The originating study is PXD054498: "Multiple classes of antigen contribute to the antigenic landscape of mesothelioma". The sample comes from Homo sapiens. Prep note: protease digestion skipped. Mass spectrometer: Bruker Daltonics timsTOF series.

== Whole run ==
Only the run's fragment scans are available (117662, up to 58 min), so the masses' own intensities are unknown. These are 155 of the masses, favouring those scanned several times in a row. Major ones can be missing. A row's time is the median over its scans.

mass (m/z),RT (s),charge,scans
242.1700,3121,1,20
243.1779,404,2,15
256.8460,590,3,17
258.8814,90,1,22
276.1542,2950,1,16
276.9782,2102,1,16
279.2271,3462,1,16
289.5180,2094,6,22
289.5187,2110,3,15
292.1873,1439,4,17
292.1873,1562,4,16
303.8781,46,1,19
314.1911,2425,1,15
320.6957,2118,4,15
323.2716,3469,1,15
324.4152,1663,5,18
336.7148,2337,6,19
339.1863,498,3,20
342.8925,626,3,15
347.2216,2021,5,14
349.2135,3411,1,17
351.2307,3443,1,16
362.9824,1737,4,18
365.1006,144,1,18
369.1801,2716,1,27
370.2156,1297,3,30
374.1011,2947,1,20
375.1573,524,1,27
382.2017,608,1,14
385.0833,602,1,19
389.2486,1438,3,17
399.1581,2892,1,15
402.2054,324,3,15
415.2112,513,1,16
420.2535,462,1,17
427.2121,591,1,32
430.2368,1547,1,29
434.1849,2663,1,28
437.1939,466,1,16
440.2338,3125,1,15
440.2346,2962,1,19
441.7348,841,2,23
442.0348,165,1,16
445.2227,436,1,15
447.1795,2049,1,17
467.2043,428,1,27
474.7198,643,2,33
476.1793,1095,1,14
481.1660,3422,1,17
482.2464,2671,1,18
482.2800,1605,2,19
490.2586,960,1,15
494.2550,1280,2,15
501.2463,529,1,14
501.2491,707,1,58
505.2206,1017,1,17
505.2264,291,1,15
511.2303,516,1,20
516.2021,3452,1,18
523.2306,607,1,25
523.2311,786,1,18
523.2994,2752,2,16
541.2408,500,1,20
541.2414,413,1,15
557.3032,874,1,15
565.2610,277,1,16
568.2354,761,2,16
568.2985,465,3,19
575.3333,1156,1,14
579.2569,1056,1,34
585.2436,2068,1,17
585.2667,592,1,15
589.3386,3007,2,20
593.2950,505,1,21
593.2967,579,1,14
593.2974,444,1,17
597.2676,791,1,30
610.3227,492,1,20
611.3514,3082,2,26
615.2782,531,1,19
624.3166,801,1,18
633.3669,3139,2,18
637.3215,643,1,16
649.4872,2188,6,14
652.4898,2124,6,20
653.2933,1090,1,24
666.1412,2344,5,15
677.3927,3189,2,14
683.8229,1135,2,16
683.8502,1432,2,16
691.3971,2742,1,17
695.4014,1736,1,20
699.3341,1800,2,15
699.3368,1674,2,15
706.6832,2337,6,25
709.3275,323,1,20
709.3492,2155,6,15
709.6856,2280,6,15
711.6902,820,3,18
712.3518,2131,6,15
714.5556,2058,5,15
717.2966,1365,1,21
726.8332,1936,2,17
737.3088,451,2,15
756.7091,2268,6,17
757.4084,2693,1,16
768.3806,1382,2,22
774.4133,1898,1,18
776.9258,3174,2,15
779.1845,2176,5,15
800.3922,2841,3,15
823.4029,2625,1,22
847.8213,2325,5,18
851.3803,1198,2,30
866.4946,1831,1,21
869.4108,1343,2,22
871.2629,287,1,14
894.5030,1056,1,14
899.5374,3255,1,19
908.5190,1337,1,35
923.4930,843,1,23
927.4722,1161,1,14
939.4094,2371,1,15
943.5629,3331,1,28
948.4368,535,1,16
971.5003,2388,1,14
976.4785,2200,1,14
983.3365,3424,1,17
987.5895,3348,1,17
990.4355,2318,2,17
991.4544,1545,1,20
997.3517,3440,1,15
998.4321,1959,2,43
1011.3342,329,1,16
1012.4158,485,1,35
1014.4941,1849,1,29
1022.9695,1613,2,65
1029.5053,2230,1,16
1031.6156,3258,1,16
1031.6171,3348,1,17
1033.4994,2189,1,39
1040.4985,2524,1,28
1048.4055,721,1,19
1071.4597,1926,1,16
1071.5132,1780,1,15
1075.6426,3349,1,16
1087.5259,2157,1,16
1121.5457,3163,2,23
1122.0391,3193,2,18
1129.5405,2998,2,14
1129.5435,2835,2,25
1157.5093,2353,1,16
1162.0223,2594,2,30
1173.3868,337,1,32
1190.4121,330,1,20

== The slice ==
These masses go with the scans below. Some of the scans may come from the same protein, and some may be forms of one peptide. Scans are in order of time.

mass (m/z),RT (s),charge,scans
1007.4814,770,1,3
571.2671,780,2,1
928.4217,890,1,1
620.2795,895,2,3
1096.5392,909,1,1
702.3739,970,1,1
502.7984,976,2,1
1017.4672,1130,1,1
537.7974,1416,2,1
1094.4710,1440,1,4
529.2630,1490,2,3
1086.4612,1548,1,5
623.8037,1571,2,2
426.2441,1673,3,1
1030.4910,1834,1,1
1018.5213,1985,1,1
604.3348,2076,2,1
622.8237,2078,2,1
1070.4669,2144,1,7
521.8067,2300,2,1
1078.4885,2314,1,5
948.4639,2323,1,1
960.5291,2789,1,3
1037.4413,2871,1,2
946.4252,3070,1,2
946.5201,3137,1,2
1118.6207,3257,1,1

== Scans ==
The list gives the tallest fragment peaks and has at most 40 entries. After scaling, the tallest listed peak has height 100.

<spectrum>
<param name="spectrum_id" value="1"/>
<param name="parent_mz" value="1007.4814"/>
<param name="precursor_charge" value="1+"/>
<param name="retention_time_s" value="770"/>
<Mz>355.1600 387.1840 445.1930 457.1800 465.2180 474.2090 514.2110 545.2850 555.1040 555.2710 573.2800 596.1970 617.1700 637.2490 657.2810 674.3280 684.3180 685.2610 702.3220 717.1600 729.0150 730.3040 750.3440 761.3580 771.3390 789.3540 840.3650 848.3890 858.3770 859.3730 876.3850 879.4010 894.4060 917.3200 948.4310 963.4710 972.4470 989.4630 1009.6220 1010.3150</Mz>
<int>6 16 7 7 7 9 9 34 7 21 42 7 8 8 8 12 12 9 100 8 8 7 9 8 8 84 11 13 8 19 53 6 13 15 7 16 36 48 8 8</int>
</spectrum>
Candidates:
1. KEESVESSL, 0.99
Protein: E3 ubiquitin-protein ligase Mdm2 (MDM2, Q00987)
Peak labels: b3 = 387.1840, int EESV = 445.1930, b4 = 474.2090, a5 = 545.2850, b5-H2O = 555.2710, b5 = 573.2800, a6 = 674.3280, b6-H2O = 684.3180, b6 = 702.3220, y7 = 750.3440, a7 = 761.3580, b7-H2O = 771.3390, b7 = 789.3540, a8 = 848.3890, b8-H2O = 858.3770, b8 = 876.3850, parent-H2O = 989.4630

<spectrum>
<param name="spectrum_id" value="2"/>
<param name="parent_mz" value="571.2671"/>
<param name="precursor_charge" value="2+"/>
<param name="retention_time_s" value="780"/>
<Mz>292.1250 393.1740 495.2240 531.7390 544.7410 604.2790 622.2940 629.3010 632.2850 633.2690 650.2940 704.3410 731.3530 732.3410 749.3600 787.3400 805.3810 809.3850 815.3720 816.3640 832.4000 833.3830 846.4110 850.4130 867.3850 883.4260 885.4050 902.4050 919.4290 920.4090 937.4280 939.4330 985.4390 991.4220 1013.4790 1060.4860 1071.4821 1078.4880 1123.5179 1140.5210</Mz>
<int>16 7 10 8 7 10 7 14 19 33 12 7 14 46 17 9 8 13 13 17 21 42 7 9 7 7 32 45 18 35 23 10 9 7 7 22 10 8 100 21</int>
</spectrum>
Candidates:
1. QQQQHVTSW, 0.99
Protein: Vascular endothelial zinc finger 1 (VEZF1, Q14119)
Peak labels: y2 = 292.1250, y3 = 393.1740, b4-H2O = 495.2240, a5 = 622.2940, y5 = 629.3010, b5-H2O = 632.2850, b5-NH3 = 633.2690, b5 = 650.2940, b6-H2O = 731.3530, b6-NH3 = 732.3410, b6 = 749.3600, b7-H2O = 832.4000, b7-NH3 = 833.3830, b7 = 850.4130, y7-H2O = 867.3850, y7 = 885.4050, b8-H2O = 919.4290, b8-NH3 = 920.4090, b8 = 937.4280, y8 = 1013.4790

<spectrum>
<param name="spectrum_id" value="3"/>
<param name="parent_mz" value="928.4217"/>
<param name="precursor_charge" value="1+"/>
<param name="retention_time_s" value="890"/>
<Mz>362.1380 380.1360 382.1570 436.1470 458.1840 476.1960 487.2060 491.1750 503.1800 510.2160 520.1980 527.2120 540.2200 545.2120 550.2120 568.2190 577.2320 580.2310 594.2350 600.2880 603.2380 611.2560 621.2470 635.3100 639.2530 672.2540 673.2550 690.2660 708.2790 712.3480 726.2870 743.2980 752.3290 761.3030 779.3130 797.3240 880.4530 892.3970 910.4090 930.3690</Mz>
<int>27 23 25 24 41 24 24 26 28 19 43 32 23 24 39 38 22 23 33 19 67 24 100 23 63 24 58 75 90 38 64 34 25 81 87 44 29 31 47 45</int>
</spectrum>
Candidates:
1. YESSTASAL, 0.99
Protein: Small ribosomal subunit protein uS15 (RPS13, P62277)
Peak labels: a5 = 540.2200, b5-H2O = 550.2120, b5 = 568.2190, a6 = 611.2560, b6-H2O = 621.2470, b6 = 639.2530, b7-H2O = 708.2790, b7 = 726.2870, b8-H2O = 779.3130, b8 = 797.3240, parent-H2O = 910.4090

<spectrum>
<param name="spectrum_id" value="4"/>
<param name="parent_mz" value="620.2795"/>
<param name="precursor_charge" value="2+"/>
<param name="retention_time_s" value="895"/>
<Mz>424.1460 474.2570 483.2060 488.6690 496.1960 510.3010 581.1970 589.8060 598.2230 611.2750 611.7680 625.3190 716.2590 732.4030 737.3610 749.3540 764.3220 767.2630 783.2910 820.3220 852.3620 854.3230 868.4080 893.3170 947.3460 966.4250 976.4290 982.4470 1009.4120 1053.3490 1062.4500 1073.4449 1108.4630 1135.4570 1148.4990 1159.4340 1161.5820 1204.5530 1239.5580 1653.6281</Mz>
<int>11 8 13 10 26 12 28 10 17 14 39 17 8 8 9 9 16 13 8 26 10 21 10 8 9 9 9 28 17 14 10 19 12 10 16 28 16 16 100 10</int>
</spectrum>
Candidates:
1. QENNEDAAHVL, 0.99
Protein: Dual serine/threonine and tyrosine protein kinase (DSTYK, Q6XUX3)
Peak labels: y9-NH3^2+ = 483.2060, b9-H2O^2+ = 496.1960, y5 = 510.3010, b5-NH3 = 598.2230, parent-H2O^2+ = 611.2750, parent-NH3^2+ = 611.7680, y6 = 625.3190, b7-H2O = 783.2910, b8-H2O = 854.3230, y8 = 868.4080, y9 = 982.4470, b9 = 1009.4120, b10 = 1108.4630, parent = 1239.5580

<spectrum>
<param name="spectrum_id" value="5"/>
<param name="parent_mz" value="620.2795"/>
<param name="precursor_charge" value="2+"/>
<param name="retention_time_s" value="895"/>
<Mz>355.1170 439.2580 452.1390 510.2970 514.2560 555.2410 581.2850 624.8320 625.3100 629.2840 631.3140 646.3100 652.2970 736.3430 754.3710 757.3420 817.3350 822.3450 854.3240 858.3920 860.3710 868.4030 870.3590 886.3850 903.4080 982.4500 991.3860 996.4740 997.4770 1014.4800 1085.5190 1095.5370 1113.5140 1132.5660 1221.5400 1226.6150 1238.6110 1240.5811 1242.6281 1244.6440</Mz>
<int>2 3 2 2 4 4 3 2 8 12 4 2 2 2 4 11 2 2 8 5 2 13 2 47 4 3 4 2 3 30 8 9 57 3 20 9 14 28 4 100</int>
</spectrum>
The same precursor as scan 4 and at about the same time. Shared peaks include scan 4's y5, y6, y8 and y9.
Candidates:
1. QENNEDAAHVL, 0.90
Protein: Dual serine/threonine and tyrosine protein kinase (DSTYK, Q6XUX3)
Peak labels: b3-NH3 = 355.1170, y4 = 439.2580, y5 = 510.2970, y6 = 625.3100, y7-H2O = 736.3430, y7 = 754.3710, b8-H2O = 854.3240, y8 = 868.4030, y9 = 982.4500, b9-H2O = 991.3860

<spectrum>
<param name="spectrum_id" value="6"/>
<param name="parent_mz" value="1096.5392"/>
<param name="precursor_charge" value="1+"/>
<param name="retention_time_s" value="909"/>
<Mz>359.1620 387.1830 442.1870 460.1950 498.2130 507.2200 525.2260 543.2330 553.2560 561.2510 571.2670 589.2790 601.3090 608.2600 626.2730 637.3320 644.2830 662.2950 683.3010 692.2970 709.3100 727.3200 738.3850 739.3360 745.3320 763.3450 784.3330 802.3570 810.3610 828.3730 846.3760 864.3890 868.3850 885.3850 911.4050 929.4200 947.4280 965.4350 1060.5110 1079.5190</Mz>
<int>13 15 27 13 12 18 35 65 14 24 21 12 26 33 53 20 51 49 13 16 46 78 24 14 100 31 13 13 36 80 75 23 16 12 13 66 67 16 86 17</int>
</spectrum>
Candidates:
1. GEATTTTTTTL, 0.99
Protein: Y-box-binding protein 3 (YBX3, P16989)
Peak labels: b4 = 359.1620, b5-H2O = 442.1870, b5 = 460.1950, b6-H2O = 543.2330, b6 = 561.2510, y6 = 637.3320, b7-H2O = 644.2830, b7 = 662.2950, y7 = 738.3850, b8-H2O = 745.3320, b8 = 763.3450, b9-H2O = 846.3760, b9 = 864.3890, b10-H2O = 947.4280, b10 = 965.4350, parent-NH3 = 1079.5190

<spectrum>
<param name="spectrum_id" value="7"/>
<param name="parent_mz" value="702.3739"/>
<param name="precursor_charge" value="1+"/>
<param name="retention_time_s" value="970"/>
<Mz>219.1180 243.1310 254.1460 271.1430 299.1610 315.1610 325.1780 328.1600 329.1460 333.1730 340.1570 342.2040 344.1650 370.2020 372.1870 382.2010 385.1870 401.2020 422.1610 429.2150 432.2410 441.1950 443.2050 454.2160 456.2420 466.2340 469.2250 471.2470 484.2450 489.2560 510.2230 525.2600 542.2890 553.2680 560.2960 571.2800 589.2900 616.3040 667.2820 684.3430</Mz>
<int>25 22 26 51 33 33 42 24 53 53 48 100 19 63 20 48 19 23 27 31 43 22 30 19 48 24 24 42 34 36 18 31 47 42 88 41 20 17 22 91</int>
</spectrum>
Candidates:
1. AAAGVGGSL, 0.95
Protein: Leucine zipper putative tumor suppressor 2 (LZTS2, Q9BRK4)
Peak labels: b4 = 271.1430, y4-H2O = 315.1610, y4 = 333.1730, a5 = 342.2040, b5 = 370.2020, y5 = 432.2410, b7-H2O = 466.2340, y6-H2O = 471.2470, b7 = 484.2450, y6 = 489.2560, y7-H2O = 542.2890, b8-H2O = 553.2680, y7 = 560.2960, b8 = 571.2800, parent-H2O = 684.3430

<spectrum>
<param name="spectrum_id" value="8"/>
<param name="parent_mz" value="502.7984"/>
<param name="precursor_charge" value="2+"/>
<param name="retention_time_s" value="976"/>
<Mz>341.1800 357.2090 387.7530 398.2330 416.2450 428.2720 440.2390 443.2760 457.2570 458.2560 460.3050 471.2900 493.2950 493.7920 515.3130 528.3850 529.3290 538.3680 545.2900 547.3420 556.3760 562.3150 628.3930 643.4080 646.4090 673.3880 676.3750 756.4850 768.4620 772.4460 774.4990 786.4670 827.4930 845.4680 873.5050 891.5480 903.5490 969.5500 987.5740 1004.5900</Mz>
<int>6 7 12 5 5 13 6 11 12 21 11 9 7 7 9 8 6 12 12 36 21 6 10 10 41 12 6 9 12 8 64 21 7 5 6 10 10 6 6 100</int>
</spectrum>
Candidates:
1. TEKVSKISL, 0.99
Protein: Kinesin-like protein KIF1A (KIF1A, Q12756) (or a close relative)
Peak labels: b3-H2O = 341.1800, int EKV = 357.2090, y7^2+ = 387.7530, int SKIS = 416.2450, b4-H2O = 440.2390, y4-NH3 = 443.2760, b4 = 458.2560, y4 = 460.3050, parent-H2O^2+ = 493.7920, y5-H2O = 529.3290, b5 = 545.2900, y5 = 547.3420, y6-H2O = 628.3930, y6 = 646.4090, b6 = 673.3880, y7-H2O = 756.4850, b7-H2O = 768.4620, y7 = 774.4990, b7 = 786.4670, b8 = 873.5050, y8 = 903.5490, parent = 1004.5900

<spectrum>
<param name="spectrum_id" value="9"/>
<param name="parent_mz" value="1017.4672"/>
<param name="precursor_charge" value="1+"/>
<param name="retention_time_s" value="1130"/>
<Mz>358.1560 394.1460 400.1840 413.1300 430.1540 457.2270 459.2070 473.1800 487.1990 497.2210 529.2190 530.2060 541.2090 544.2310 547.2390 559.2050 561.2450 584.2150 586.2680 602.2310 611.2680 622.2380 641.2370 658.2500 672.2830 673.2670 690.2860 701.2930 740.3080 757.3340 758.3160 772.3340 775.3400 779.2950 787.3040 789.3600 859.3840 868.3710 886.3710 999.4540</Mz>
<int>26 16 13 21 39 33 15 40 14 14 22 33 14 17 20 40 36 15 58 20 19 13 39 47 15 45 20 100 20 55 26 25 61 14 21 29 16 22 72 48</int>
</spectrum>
Candidates:
1. VEVEEDGQL, 0.99
Protein: DnaJ homolog subfamily B member 6 (DNAJB6, O75190) (or a close relative)
Peak labels: int EVE = 358.1560, int EDGQ = 430.1540, b4 = 457.2270, int VEED = 473.1800, int EVEE = 487.1990, y5 = 561.2450, b5 = 586.2680, y6-H2O = 672.2830, y6-NH3 = 673.2670, y6 = 690.2860, b6 = 701.2930, b7-H2O = 740.3080, b7 = 758.3160, y7-NH3 = 772.3340, y7 = 789.3600, b8-H2O = 868.3710, b8 = 886.3710, parent-H2O = 999.4540

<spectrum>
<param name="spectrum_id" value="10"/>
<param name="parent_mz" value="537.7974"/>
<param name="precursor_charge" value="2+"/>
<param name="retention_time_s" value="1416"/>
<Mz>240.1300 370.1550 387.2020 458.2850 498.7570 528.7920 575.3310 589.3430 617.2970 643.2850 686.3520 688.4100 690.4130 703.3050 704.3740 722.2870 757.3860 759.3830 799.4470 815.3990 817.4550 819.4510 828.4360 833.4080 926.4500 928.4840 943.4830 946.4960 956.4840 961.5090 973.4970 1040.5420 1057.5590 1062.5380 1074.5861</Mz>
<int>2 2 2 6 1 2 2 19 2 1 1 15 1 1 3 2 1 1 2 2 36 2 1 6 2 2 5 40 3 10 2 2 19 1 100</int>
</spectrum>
Candidates:
1. KEEVMAVRL, 0.99
Protein: Ecotropic viral integration site 5 protein homolog (EVI5, O60447) (or a close relative)
Peak labels: b2-H2O = 240.1300, b3-NH3 = 370.1550, parent-H2O^2+ = 528.7920, y5 = 589.3430, b5 = 617.2970, y6 = 688.4100, y7-H2O = 799.4470, y7 = 817.4550, b8-NH3 = 926.4500, y8-H2O = 928.4840, b8 = 943.4830, y8 = 946.4960, parent = 1074.5861

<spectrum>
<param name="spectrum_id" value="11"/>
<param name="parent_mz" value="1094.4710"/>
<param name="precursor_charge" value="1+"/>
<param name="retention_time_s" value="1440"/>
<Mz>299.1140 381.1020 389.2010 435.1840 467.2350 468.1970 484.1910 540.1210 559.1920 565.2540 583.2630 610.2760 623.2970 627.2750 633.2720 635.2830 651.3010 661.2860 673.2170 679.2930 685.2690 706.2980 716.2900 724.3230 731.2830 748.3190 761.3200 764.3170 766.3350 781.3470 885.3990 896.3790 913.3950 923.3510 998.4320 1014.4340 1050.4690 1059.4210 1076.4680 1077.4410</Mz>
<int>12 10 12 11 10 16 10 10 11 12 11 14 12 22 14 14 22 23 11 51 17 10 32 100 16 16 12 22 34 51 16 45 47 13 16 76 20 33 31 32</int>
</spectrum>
Candidates:
1. PTDGPPNSFY, 0.99
Protein: F-box/WD repeat-containing protein 11 (FBXW11, Q9UKB1)
Peak labels: b5 = 468.1970, b6 = 565.2540, y5 = 627.2750, a7 = 651.3010, b7-H2O = 661.2860, b7 = 679.2930, y6-H2O = 706.2980, y6 = 724.3230, b8-H2O = 748.3190, y7-NH3 = 764.3170, b8 = 766.3350, y7 = 781.3470, a9 = 885.3990, y8 = 896.3790, b9 = 913.3950, parent-H2O = 1076.4680, parent-NH3 = 1077.4410

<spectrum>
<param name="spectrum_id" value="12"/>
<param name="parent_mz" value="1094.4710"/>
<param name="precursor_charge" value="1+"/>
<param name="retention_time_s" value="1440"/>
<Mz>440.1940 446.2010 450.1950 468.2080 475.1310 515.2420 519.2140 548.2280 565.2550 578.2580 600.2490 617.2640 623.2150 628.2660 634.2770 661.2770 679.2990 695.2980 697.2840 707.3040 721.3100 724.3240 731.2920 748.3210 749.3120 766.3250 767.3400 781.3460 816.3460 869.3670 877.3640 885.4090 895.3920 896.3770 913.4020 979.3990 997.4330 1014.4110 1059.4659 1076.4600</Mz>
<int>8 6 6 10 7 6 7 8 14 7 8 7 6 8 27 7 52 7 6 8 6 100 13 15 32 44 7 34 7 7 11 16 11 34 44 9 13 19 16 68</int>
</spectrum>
Same precursor as scan 11 and at about the same time. Recurring here: scan 11's b5, b6, b7, b8, b9, y6, y7 and y8.
Candidates:
1. PTDGPPNSFY, 0.99
Protein: F-box/WD repeat-containing protein 11 (FBXW11, Q9UKB1)
Peak labels: int PNSF = 446.2010, b5-H2O = 450.1950, b5 = 468.2080, b6 = 565.2550, b7-H2O = 661.2770, b7 = 679.2990, y6-NH3 = 707.3040, y6 = 724.3240, b8-H2O = 748.3210, b8-NH3 = 749.3120, b8 = 766.3250, b8 iso1 = 767.3400, y7 = 781.3460, a9 = 885.4090, b9-H2O = 895.3920, y8 = 896.3770, b9 = 913.4020, y9-H2O = 979.3990, y9 = 997.4330, parent-H2O = 1076.4600

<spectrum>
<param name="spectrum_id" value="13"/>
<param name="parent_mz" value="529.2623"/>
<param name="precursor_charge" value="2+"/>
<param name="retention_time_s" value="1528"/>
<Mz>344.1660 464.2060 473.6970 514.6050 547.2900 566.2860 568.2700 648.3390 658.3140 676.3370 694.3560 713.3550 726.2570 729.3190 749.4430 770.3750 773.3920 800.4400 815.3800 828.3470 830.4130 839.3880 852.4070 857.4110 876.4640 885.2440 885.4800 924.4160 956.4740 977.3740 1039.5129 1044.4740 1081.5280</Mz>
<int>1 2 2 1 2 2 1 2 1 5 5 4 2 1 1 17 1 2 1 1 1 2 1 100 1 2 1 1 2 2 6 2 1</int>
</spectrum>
Candidates:
1. TVSGFRVEY, 0.99
Protein: Fibronectin (FN1, P02751)
Peak labels: y4 = 566.2860, b6 = 648.3390, y5 = 713.3550, y6 = 770.3750, y7-H2O = 839.3880, y7 = 857.4110, y8 = 956.4740

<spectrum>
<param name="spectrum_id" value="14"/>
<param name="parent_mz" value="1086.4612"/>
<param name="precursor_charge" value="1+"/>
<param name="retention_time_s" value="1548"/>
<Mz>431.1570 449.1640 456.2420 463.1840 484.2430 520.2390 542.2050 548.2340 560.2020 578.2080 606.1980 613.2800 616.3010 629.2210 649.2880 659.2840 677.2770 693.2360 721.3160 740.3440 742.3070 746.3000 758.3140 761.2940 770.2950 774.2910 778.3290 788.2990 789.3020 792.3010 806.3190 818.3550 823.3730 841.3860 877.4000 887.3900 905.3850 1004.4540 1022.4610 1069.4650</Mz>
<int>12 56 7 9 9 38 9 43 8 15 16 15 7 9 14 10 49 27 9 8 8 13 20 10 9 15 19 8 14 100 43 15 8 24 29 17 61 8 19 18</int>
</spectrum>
Candidates:
1. VSDM[Oxidation]VEDLY, 0.99
Protein: TPR and ankyrin repeat-containing protein 1 (TRANK1, O15050)
Peak labels: b4-H2O = 431.1570, b4 = 449.1640, b5-CH4SO = 484.2430, a5 = 520.2390, b5 = 548.2340, b6-CH4SO = 613.2800, a6 = 649.2880, b6 = 677.2770, b7-H2O = 774.2910, b7 = 792.3010, b8-CH4SO = 841.3860, a8 = 877.4000, b8 = 905.3850, parent-CH4SO = 1022.4610

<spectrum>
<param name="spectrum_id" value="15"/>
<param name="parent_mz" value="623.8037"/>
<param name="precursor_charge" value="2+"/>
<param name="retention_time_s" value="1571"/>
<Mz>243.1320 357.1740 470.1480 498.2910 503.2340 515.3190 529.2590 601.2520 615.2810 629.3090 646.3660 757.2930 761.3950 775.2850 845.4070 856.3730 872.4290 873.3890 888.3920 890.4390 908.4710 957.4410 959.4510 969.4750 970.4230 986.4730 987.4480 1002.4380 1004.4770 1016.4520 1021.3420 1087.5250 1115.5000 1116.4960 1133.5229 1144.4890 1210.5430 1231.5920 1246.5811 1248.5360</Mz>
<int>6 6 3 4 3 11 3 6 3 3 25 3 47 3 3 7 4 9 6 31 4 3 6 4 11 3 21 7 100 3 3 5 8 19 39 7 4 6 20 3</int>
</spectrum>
Candidates:
1. IENEDMRVQL, 0.99
Protein: Protein diaphanous homolog 1 (DIAPH1, O60610)
Peak labels: b2 = 243.1320, b3 = 357.1740, y4-NH3 = 498.2910, y4 = 515.3190, b5 = 601.2520, parent-NH3^2+ = 615.2810, y5 = 646.3660, y6 = 761.3950, y7-H2O = 872.4290, y7-NH3 = 873.3890, b7 = 888.3920, y7 = 890.4390, a8 = 959.4510, b8-NH3 = 970.4230, y8-H2O = 986.4730, b8 = 987.4480, y8 = 1004.4770, a9 = 1087.5250, b9 = 1115.5000, y9-NH3 = 1116.4960, y9 = 1133.5229

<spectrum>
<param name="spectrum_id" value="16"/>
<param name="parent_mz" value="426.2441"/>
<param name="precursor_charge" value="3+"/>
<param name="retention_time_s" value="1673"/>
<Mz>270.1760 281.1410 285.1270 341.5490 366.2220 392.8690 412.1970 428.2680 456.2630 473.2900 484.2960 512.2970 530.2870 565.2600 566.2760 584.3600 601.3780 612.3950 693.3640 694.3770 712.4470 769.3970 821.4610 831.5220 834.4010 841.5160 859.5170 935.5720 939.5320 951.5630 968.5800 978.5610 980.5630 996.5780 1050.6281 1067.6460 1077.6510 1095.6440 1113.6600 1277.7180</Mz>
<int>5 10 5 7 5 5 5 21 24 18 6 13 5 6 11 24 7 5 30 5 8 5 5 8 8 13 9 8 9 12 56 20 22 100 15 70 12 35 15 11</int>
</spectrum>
Candidates:
1. RLWKKFHVY, 0.99
Protein: TPR and ankyrin repeat-containing protein 1 (TRANK1, O15050)
Peak labels: y2 = 281.1410, int FH = 285.1270, a3 = 428.2680, b3 = 456.2630, int KFHV = 512.2970, y4 = 565.2600, b4 = 584.3600, y5 = 693.3640, y5 iso1 = 694.3770, b5 = 712.4470, y6 = 821.4610, a6 = 831.5220, b6-H2O = 841.5160, b6 = 859.5170, a7 = 968.5800, b7-H2O = 978.5610, b7 = 996.5780, a8 = 1067.6460, b8-H2O = 1077.6510, b8 = 1095.6440

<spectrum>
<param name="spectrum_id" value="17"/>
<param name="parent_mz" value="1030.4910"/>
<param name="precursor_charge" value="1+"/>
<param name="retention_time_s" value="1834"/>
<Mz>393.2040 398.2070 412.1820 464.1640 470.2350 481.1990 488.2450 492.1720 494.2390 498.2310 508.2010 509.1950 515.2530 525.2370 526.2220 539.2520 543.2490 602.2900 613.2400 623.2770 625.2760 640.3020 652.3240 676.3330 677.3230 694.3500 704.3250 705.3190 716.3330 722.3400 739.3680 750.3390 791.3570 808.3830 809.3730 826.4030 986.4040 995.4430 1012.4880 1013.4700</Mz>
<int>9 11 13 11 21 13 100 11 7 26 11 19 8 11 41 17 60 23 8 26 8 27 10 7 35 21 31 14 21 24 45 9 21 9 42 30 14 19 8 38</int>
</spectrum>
Candidates:
1. SLNNNPVSW, 0.99
Protein: Protein diaphanous homolog 1 (DIAPH1, O60610)
Peak labels: int NPVS = 398.2070, b4-NH3 = 412.1820, y4-H2O = 470.2350, y4 = 488.2450, a5 = 515.2530, b5-H2O = 525.2370, b5-NH3 = 526.2220, b5 = 543.2490, y5 = 602.2900, b6-NH3 = 623.2770, b6 = 640.3020, y6 = 716.3330, b7-NH3 = 722.3400, b7 = 739.3680, b8-H2O = 808.3830, b8-NH3 = 809.3730, b8 = 826.4030, parent-H2O = 1012.4880, parent-NH3 = 1013.4700

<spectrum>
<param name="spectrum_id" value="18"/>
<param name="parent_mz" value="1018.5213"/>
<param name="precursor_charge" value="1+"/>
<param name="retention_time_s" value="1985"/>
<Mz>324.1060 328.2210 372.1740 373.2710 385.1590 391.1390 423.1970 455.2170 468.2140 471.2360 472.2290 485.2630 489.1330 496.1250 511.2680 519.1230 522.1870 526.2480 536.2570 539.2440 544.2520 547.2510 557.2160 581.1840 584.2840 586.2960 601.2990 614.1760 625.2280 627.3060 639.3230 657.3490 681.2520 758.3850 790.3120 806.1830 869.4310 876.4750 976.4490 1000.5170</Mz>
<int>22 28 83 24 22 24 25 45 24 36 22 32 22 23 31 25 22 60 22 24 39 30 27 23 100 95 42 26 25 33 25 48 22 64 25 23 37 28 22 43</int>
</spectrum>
Candidates:
1. LEEITATEI, 0.99
Protein: Leucine zipper putative tumor suppressor 2 (LZTS2, Q9BRK4)
Peak labels: b3 = 372.1740, b4 = 485.2630, b5 = 586.2960, b6-H2O = 639.3230, b6 = 657.3490, b7 = 758.3850, b8-H2O = 869.4310, parent-H2O = 1000.5170

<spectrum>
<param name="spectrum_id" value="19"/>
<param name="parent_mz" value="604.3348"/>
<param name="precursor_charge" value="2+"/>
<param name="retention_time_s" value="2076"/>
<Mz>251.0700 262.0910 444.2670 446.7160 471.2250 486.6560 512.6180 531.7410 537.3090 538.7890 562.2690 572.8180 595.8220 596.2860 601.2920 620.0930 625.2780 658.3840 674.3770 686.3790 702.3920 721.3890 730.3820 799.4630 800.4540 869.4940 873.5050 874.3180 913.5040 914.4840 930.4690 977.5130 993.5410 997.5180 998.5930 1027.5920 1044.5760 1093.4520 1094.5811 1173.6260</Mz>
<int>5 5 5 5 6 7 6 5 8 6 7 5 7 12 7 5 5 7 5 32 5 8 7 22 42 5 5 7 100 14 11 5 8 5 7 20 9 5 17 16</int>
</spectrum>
Candidates:
1. ITERSVLNLY, 0.99
Protein: Leucine-rich repeat and calponin homology domain-containing protein 1 (LRCH1, Q9Y2L9)
Peak labels: y9-H2O^2+ = 538.7890, parent-NH3^2+ = 595.8220, a6 = 658.3840, b6 = 686.3790, b7 = 799.4630, b8 = 913.5040, y8 = 993.5410, y9 = 1094.5811

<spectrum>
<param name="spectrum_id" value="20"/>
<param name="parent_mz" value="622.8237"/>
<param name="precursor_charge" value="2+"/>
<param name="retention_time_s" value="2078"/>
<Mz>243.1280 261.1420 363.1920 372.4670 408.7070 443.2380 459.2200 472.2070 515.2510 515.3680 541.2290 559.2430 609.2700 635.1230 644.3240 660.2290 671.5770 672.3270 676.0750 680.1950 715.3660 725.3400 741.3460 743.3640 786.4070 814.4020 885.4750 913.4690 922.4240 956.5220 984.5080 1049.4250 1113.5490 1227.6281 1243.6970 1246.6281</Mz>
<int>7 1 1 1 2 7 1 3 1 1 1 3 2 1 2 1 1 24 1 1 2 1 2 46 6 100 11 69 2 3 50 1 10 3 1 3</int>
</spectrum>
Candidates:
1. READSIAAVAEL, 0.99
Protein: Ecotropic viral integration site 5 protein homolog (EVI5, O60447)
Peak labels: y2-H2O = 243.1280, y2 = 261.1420, b4 = 472.2070, b5-H2O = 541.2290, b5 = 559.2430, a6 = 644.3240, b6 = 672.3270, a7 = 715.3660, b7 = 743.3640, a8 = 786.4070, b8 = 814.4020, a9 = 885.4750, b9 = 913.4690, a10 = 956.5220, b10 = 984.5080, b11 = 1113.5490

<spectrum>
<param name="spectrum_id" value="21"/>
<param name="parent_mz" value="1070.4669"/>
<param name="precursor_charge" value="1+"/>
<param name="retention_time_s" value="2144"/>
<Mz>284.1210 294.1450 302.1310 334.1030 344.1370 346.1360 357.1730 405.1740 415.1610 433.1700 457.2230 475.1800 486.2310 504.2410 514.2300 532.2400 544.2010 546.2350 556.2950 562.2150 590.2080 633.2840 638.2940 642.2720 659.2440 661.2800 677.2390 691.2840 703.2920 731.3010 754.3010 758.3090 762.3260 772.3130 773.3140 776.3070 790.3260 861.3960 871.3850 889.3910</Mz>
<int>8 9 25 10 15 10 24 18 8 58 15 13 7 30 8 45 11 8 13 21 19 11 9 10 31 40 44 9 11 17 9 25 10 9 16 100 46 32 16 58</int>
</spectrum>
Against scan 14, this peptide measures about 15.99 Da lighter. Moved by the same mass: that scan's b4 to 433.1700, b5 to 532.2400, b6 to 661.2800, b7 to 776.3070, b8 to 889.3910.
Candidates:
1. VSDMVEDLY, 0.99
Protein: TPR and ankyrin repeat-containing protein 1 (TRANK1, O15050)
Peak labels: b3 = 302.1310, int SDM = 334.1030, int VED = 344.1370, int DMV = 346.1360, a4 = 405.1740, b4-H2O = 415.1610, b4 = 433.1700, int VEDL = 457.2230, int DMVE = 475.1800, a5 = 504.2410, b5-H2O = 514.2300, b5 = 532.2400, a6 = 633.2840, y5 = 638.2940, b6 = 661.2800, b7 = 776.3070, a8 = 861.3960, b8-H2O = 871.3850, b8 = 889.3910

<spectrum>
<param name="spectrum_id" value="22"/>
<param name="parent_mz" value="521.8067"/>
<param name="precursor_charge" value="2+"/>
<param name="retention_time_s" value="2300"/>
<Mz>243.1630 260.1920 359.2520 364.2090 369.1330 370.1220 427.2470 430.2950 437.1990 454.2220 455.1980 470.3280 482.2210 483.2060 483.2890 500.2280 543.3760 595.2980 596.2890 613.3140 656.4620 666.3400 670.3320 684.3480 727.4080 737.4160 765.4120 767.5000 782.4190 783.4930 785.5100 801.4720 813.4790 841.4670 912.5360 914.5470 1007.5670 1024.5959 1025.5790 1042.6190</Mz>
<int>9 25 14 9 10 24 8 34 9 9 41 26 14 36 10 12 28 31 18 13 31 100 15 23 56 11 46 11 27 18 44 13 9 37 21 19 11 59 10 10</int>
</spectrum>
Candidates:
1. QEELIAVKL, 0.99
Protein: Ecotropic viral integration site 5 protein homolog (EVI5, O60447)
Peak labels: y2-NH3 = 243.1630, y2 = 260.1920, y3 = 359.2520, b3-H2O = 369.1330, b3-NH3 = 370.1220, int ELIA = 427.2470, y4 = 430.2950, b4-H2O = 482.2210, b4-NH3 = 483.2060, b4 = 500.2280, y5 = 543.3760, b5-H2O = 595.2980, b5-NH3 = 596.2890, b5 = 613.3140, y6 = 656.4620, b6-H2O = 666.3400, b6 = 684.3480, b7-H2O = 765.4120, y7-H2O = 767.5000, y7 = 785.5100, y8 = 914.5470

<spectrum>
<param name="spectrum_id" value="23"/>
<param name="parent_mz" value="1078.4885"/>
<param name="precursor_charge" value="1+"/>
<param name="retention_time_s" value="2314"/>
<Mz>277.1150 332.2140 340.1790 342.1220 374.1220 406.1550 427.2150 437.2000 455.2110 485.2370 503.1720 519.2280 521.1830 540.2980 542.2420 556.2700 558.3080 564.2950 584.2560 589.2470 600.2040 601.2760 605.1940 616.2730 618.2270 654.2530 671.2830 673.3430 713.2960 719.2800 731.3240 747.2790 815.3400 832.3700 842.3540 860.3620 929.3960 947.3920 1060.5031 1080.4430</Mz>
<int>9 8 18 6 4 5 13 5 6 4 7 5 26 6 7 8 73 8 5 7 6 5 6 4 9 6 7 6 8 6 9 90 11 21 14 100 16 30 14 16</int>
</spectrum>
Candidates:
1. FEEDPEISL, 0.99
Protein: E3 ubiquitin-protein ligase Mdm2 (MDM2, Q00987)
Peak labels: b2 = 277.1150, y3 = 332.2140, int PEI = 340.1790, int EDP = 342.1220, int EED = 374.1220, b3 = 406.1550, int PEIS = 427.2150, int DPEI = 455.2110, b4-H2O = 503.1720, b4 = 521.1830, y5-H2O = 540.2980, y5 = 558.3080, b5 = 618.2270, y6 = 673.3430, a6 = 719.2800, b6 = 747.2790, a7 = 832.3700, b7-H2O = 842.3540, b7 = 860.3620, b8-H2O = 929.3960, b8 = 947.3920

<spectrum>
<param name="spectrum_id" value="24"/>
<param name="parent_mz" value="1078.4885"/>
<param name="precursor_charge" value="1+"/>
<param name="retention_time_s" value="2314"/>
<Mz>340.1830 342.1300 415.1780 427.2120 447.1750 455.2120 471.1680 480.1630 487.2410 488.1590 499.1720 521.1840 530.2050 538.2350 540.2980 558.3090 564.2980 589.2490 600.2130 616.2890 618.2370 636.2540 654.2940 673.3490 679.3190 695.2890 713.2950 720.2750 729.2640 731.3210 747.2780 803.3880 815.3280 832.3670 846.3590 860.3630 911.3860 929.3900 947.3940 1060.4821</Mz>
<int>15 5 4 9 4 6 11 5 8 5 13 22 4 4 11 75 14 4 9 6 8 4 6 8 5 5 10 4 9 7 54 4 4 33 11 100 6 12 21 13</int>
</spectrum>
The same precursor as scan 23 and at about the same time. The peaks in common include scan 23's b4, b5, b6, b7, b8 and y5.
Candidates:
1. FEEDPEISL, 0.99
Protein: E3 ubiquitin-protein ligase Mdm2 (MDM2, Q00987)
Peak labels: int PEI = 340.1830, int EDP = 342.1300, int PEIS = 427.2120, int DPEI = 455.2120, int EEDP = 471.1680, b4 = 521.1840, y5-H2O = 540.2980, y5 = 558.3090, b5 = 618.2370, b6-H2O = 729.2640, b6 = 747.2780, a7 = 832.3670, b7 = 860.3630, b8-H2O = 929.3900, b8 = 947.3940, parent-H2O = 1060.4821

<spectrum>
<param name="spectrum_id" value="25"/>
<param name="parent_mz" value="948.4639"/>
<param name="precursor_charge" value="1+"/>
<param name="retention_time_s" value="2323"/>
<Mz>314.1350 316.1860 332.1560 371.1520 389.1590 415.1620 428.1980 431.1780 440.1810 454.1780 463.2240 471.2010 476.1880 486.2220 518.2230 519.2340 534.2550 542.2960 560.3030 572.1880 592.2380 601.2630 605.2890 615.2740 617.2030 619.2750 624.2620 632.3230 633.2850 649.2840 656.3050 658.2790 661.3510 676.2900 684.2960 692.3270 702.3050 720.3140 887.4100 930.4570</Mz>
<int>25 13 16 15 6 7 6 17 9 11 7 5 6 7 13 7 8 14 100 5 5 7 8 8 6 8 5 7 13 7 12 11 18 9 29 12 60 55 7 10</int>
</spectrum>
Candidates:
1. GETTPFSPL, 0.99
Protein: Fibronectin (FN1, P02751)
Peak labels: y3 = 316.1860, int PFS = 332.1560, b4-H2O = 371.1520, b4 = 389.1590, b5 = 486.2220, y5-H2O = 542.2960, y5 = 560.3030, a6 = 605.2890, b6-H2O = 615.2740, b6 = 633.2850, y6 = 661.3510, a7 = 692.3270, b7-H2O = 702.3050, b7 = 720.3140, parent-H2O = 930.4570

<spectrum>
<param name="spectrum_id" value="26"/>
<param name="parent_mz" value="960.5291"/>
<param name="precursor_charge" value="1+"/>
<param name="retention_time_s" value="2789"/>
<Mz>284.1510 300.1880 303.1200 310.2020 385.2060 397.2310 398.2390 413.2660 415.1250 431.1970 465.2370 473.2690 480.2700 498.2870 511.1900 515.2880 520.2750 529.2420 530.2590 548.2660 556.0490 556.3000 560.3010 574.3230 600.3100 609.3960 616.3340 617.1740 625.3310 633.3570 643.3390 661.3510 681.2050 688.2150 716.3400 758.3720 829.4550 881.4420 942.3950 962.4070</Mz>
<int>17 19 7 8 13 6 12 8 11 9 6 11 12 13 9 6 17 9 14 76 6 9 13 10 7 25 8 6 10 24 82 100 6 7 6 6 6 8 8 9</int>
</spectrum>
Candidates:
1. YTSPVIPAL, 0.99
Protein: Solute carrier family 2, facilitated glucose transporter member 6 (SLC2A6, Q9UGQ3)
Peak labels: y3 = 300.1880, int TSPV = 385.2060, y4 = 413.2660, b4-H2O = 431.1970, a5 = 520.2750, b5-H2O = 530.2590, b5 = 548.2660, y6 = 609.3960, a6 = 633.3570, b6-H2O = 643.3390, b6 = 661.3510, b8 = 829.4550

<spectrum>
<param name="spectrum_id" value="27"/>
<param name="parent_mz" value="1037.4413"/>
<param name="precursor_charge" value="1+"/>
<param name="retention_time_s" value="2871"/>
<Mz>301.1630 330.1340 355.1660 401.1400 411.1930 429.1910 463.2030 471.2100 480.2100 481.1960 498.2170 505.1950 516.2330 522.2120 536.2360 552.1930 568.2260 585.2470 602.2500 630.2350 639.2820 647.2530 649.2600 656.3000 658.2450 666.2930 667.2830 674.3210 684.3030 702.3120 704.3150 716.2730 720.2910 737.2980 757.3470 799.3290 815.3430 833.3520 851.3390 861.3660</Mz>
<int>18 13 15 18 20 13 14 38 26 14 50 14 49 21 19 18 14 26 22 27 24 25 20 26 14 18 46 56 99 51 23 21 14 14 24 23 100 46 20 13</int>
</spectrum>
Candidates:
1. SVNAGSWMW, 0.99
Protein: Cryptochrome-2 (CRY2, Q49AN0)
Peak labels: int NAGS = 330.1340, b5-H2O = 411.1930, b6 = 516.2330, y3 = 522.2120, a7 = 674.3210, b7-H2O = 684.3030, b7 = 702.3120, y6 = 737.2980, b8-H2O = 815.3430, b8 = 833.3520, y7 = 851.3390

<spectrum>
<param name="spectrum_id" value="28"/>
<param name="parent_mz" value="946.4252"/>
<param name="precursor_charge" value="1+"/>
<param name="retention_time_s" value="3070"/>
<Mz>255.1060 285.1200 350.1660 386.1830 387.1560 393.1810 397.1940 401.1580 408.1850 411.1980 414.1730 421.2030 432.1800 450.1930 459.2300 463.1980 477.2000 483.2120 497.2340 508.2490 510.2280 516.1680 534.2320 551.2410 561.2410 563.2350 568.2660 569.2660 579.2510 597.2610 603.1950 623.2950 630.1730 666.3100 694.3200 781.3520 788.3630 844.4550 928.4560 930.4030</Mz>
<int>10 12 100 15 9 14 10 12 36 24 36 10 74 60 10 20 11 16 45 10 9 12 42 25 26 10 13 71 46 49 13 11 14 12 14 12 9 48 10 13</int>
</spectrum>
Candidates:
1. SAFSGFPSF, 0.99
Protein: DnaJ homolog subfamily B member 6 (DNAJB6, O75190)
Peak labels: y3 = 350.1660, b4 = 393.1810, b5-H2O = 432.1800, b5 = 450.1930, y4 = 497.2340, a6 = 569.2660, b6-H2O = 579.2510, b6 = 597.2610, y6-H2O = 623.2950, b7 = 694.3200, b8 = 781.3520, y7 = 788.3630

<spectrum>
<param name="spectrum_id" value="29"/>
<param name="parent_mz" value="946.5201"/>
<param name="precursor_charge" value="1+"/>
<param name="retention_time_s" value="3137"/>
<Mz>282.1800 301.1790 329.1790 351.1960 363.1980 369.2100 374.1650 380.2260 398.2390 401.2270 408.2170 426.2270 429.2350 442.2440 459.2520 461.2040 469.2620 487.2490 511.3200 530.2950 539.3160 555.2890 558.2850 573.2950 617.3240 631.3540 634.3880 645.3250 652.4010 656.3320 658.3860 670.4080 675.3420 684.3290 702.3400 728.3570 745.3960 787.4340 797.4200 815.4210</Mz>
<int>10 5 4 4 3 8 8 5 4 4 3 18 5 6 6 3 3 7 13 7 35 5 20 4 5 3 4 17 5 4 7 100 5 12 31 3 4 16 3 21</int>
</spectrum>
Candidates:
1. FEPLASGIL, 0.99
Protein: Metalloproteinase inhibitor 1 (TIMP1, P01033)
Peak labels: int PLA = 282.1800, int LASG = 329.1790, int PLAS = 369.2100, b3 = 374.1650, int PLASG = 426.2270, a4 = 459.2520, b4 = 487.2490, a5 = 530.2950, int PLASGI = 539.3160, b5 = 558.2850, a6 = 617.3240, b6 = 645.3250, y7-H2O = 652.4010, y7 = 670.4080, b7-H2O = 684.3290, b7 = 702.3400, a8 = 787.4340, b8-H2O = 797.4200, b8 = 815.4210

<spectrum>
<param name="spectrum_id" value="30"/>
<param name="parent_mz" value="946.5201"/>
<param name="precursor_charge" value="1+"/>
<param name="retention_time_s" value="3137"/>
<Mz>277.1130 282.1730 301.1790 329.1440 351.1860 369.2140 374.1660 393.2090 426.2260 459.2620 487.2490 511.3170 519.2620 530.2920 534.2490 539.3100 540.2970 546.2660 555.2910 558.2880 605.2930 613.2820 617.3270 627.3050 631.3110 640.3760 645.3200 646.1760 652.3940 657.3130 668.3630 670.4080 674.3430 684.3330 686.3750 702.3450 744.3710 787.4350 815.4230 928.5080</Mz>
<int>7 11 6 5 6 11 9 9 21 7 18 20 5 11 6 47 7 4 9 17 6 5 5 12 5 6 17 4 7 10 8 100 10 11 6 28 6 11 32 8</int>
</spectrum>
Same precursor as scan 29 and at about the same time. Shared peaks include that scan's b3, b4, b5, b6, b7, b8 and y7.
Candidates:
1. FEPLASGIL, 0.99
Protein: Metalloproteinase inhibitor 1 (TIMP1, P01033)
Peak labels: b2 = 277.1130, int PLAS = 369.2140, b3 = 374.1660, int PLASG = 426.2260, a4 = 459.2620, b4 = 487.2490, a5 = 530.2920, int PLASGI = 539.3100, b5 = 558.2880, a6 = 617.3270, b6-H2O = 627.3050, b6 = 645.3200, y7-H2O = 652.3940, y7 = 670.4080, a7 = 674.3430, b7-H2O = 684.3330, b7 = 702.3450, a8 = 787.4350, b8 = 815.4230, parent-H2O = 928.5080

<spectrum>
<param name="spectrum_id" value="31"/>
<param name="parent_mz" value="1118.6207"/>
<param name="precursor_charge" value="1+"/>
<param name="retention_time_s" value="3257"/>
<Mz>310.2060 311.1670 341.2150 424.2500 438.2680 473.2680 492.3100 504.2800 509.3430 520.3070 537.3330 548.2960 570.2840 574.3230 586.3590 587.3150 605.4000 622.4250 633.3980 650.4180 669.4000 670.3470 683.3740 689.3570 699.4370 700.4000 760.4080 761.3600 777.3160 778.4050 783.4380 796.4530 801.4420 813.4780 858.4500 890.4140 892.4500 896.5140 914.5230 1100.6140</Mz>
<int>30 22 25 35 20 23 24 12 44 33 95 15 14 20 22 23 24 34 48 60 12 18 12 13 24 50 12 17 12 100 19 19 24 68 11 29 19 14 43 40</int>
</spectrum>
Candidates:
1. LLNPVIYTW, 0.99
Protein: Sphingosine 1-phosphate receptor 2 (S1PR2, O95136)
Peak labels: int PVI = 310.2060, int NPV = 311.1670, b3 = 341.2150, int LNPV = 424.2500, b4 = 438.2680, int PVIY = 473.2680, a5 = 509.3430, b5-NH3 = 520.3070, b5 = 537.3330, int PVIYT = 574.3230, a6 = 622.4250, b6-NH3 = 633.3980, b6 = 650.4180, y6 = 778.4050, b7-NH3 = 796.4530, b7 = 813.4780, y7 = 892.4500, b8-H2O = 896.5140, b8 = 914.5230, parent-H2O = 1100.6140

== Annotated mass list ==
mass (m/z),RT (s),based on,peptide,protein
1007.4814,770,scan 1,KEESVESSL,MDM2
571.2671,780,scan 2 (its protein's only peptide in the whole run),QQQQHVTSW,VEZF1 (rests on one peptide)
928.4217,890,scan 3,YESSTASAL,RPS13
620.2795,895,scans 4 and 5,QENNEDAAHVL,DSTYK
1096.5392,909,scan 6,GEATTTTTTTL,YBX3
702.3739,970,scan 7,AAAGVGGSL,LZTS2
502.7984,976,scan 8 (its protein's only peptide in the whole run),TEKVSKISL,KIF1A (or a close relative) (rests on one peptide)
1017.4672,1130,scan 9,VEVEEDGQL,DNAJB6 (or a close relative)
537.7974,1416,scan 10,KEEVMAVRL,EVI5 (or a close relative)
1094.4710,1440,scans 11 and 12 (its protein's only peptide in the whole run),PTDGPPNSFY,FBXW11 (rests on one peptide)
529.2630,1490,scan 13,TVSGFRVEY,FN1
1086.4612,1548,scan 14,VSDM[Oxidation]VEDLY,TRANK1
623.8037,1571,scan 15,IENEDMRVQL,DIAPH1
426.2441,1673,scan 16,RLWKKFHVY,TRANK1
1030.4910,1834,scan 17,SLNNNPVSW,DIAPH1
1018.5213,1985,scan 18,LEEITATEI,LZTS2
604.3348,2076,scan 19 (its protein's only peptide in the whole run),ITERSVLNLY,LRCH1 (rests on one peptide)
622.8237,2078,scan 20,READSIAAVAEL,EVI5
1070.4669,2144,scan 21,VSDMVEDLY,TRANK1
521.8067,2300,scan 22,QEELIAVKL,EVI5
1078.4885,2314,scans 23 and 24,FEEDPEISL,MDM2
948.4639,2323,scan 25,GETTPFSPL,FN1
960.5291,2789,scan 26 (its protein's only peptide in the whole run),YTSPVIPAL,SLC2A6 (rests on one peptide)
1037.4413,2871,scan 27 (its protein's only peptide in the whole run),SVNAGSWMW,CRY2 (rests on one peptide)
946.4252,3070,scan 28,SAFSGFPSF,DNAJB6
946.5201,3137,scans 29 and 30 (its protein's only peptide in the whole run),FEPLASGIL,TIMP1 (rests on one peptide)
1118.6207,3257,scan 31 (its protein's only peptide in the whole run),LLNPVIYTW,S1PR2 (rests on one peptide)

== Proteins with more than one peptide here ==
- Scans 1, 23 and 24: 2 peptides of E3 ubiquitin-protein ligase Mdm2 (MDM2, Q00987). These scans cover residues 291-299 and 422-430 of its 491 residues.
- Scans 7 and 18: 2 peptides of Leucine zipper putative tumor suppressor 2 (LZTS2, Q9BRK4). These scans cover residues 563-571 and 661-669 of its 669 residues.
- Scans 9 and 28: 2 peptides of DnaJ homolog subfamily B member 6 (DNAJB6, O75190). These scans cover residues 142-150 and 216-224 of its 326 residues. 1 of the peptides could also come from a close relative.
- Scans 10, 20 and 22: 3 peptides of Ecotropic viral integration site 5 protein homolog (EVI5, O60447). These scans cover residues 508-516 and 644-664 of its 810 residues. 1 of the peptides could also come from a close relative.
- Scans 13 and 25: 2 peptides of Fibronectin (FN1, P02751). These scans cover residues 713-721 and 746-754 of its 2477 residues.
- Scans 14, 16 and 21: 2 peptides of TPR and ankyrin repeat-containing protein 1 (TRANK1, O15050). These scans cover residues 1045-1053 and 2844-2852 of its 2925 residues.
- Scans 15 and 17: 2 peptides of Protein diaphanous homolog 1 (DIAPH1, O60610). These scans cover residues 171-179 and 353-362 of its 1272 residues.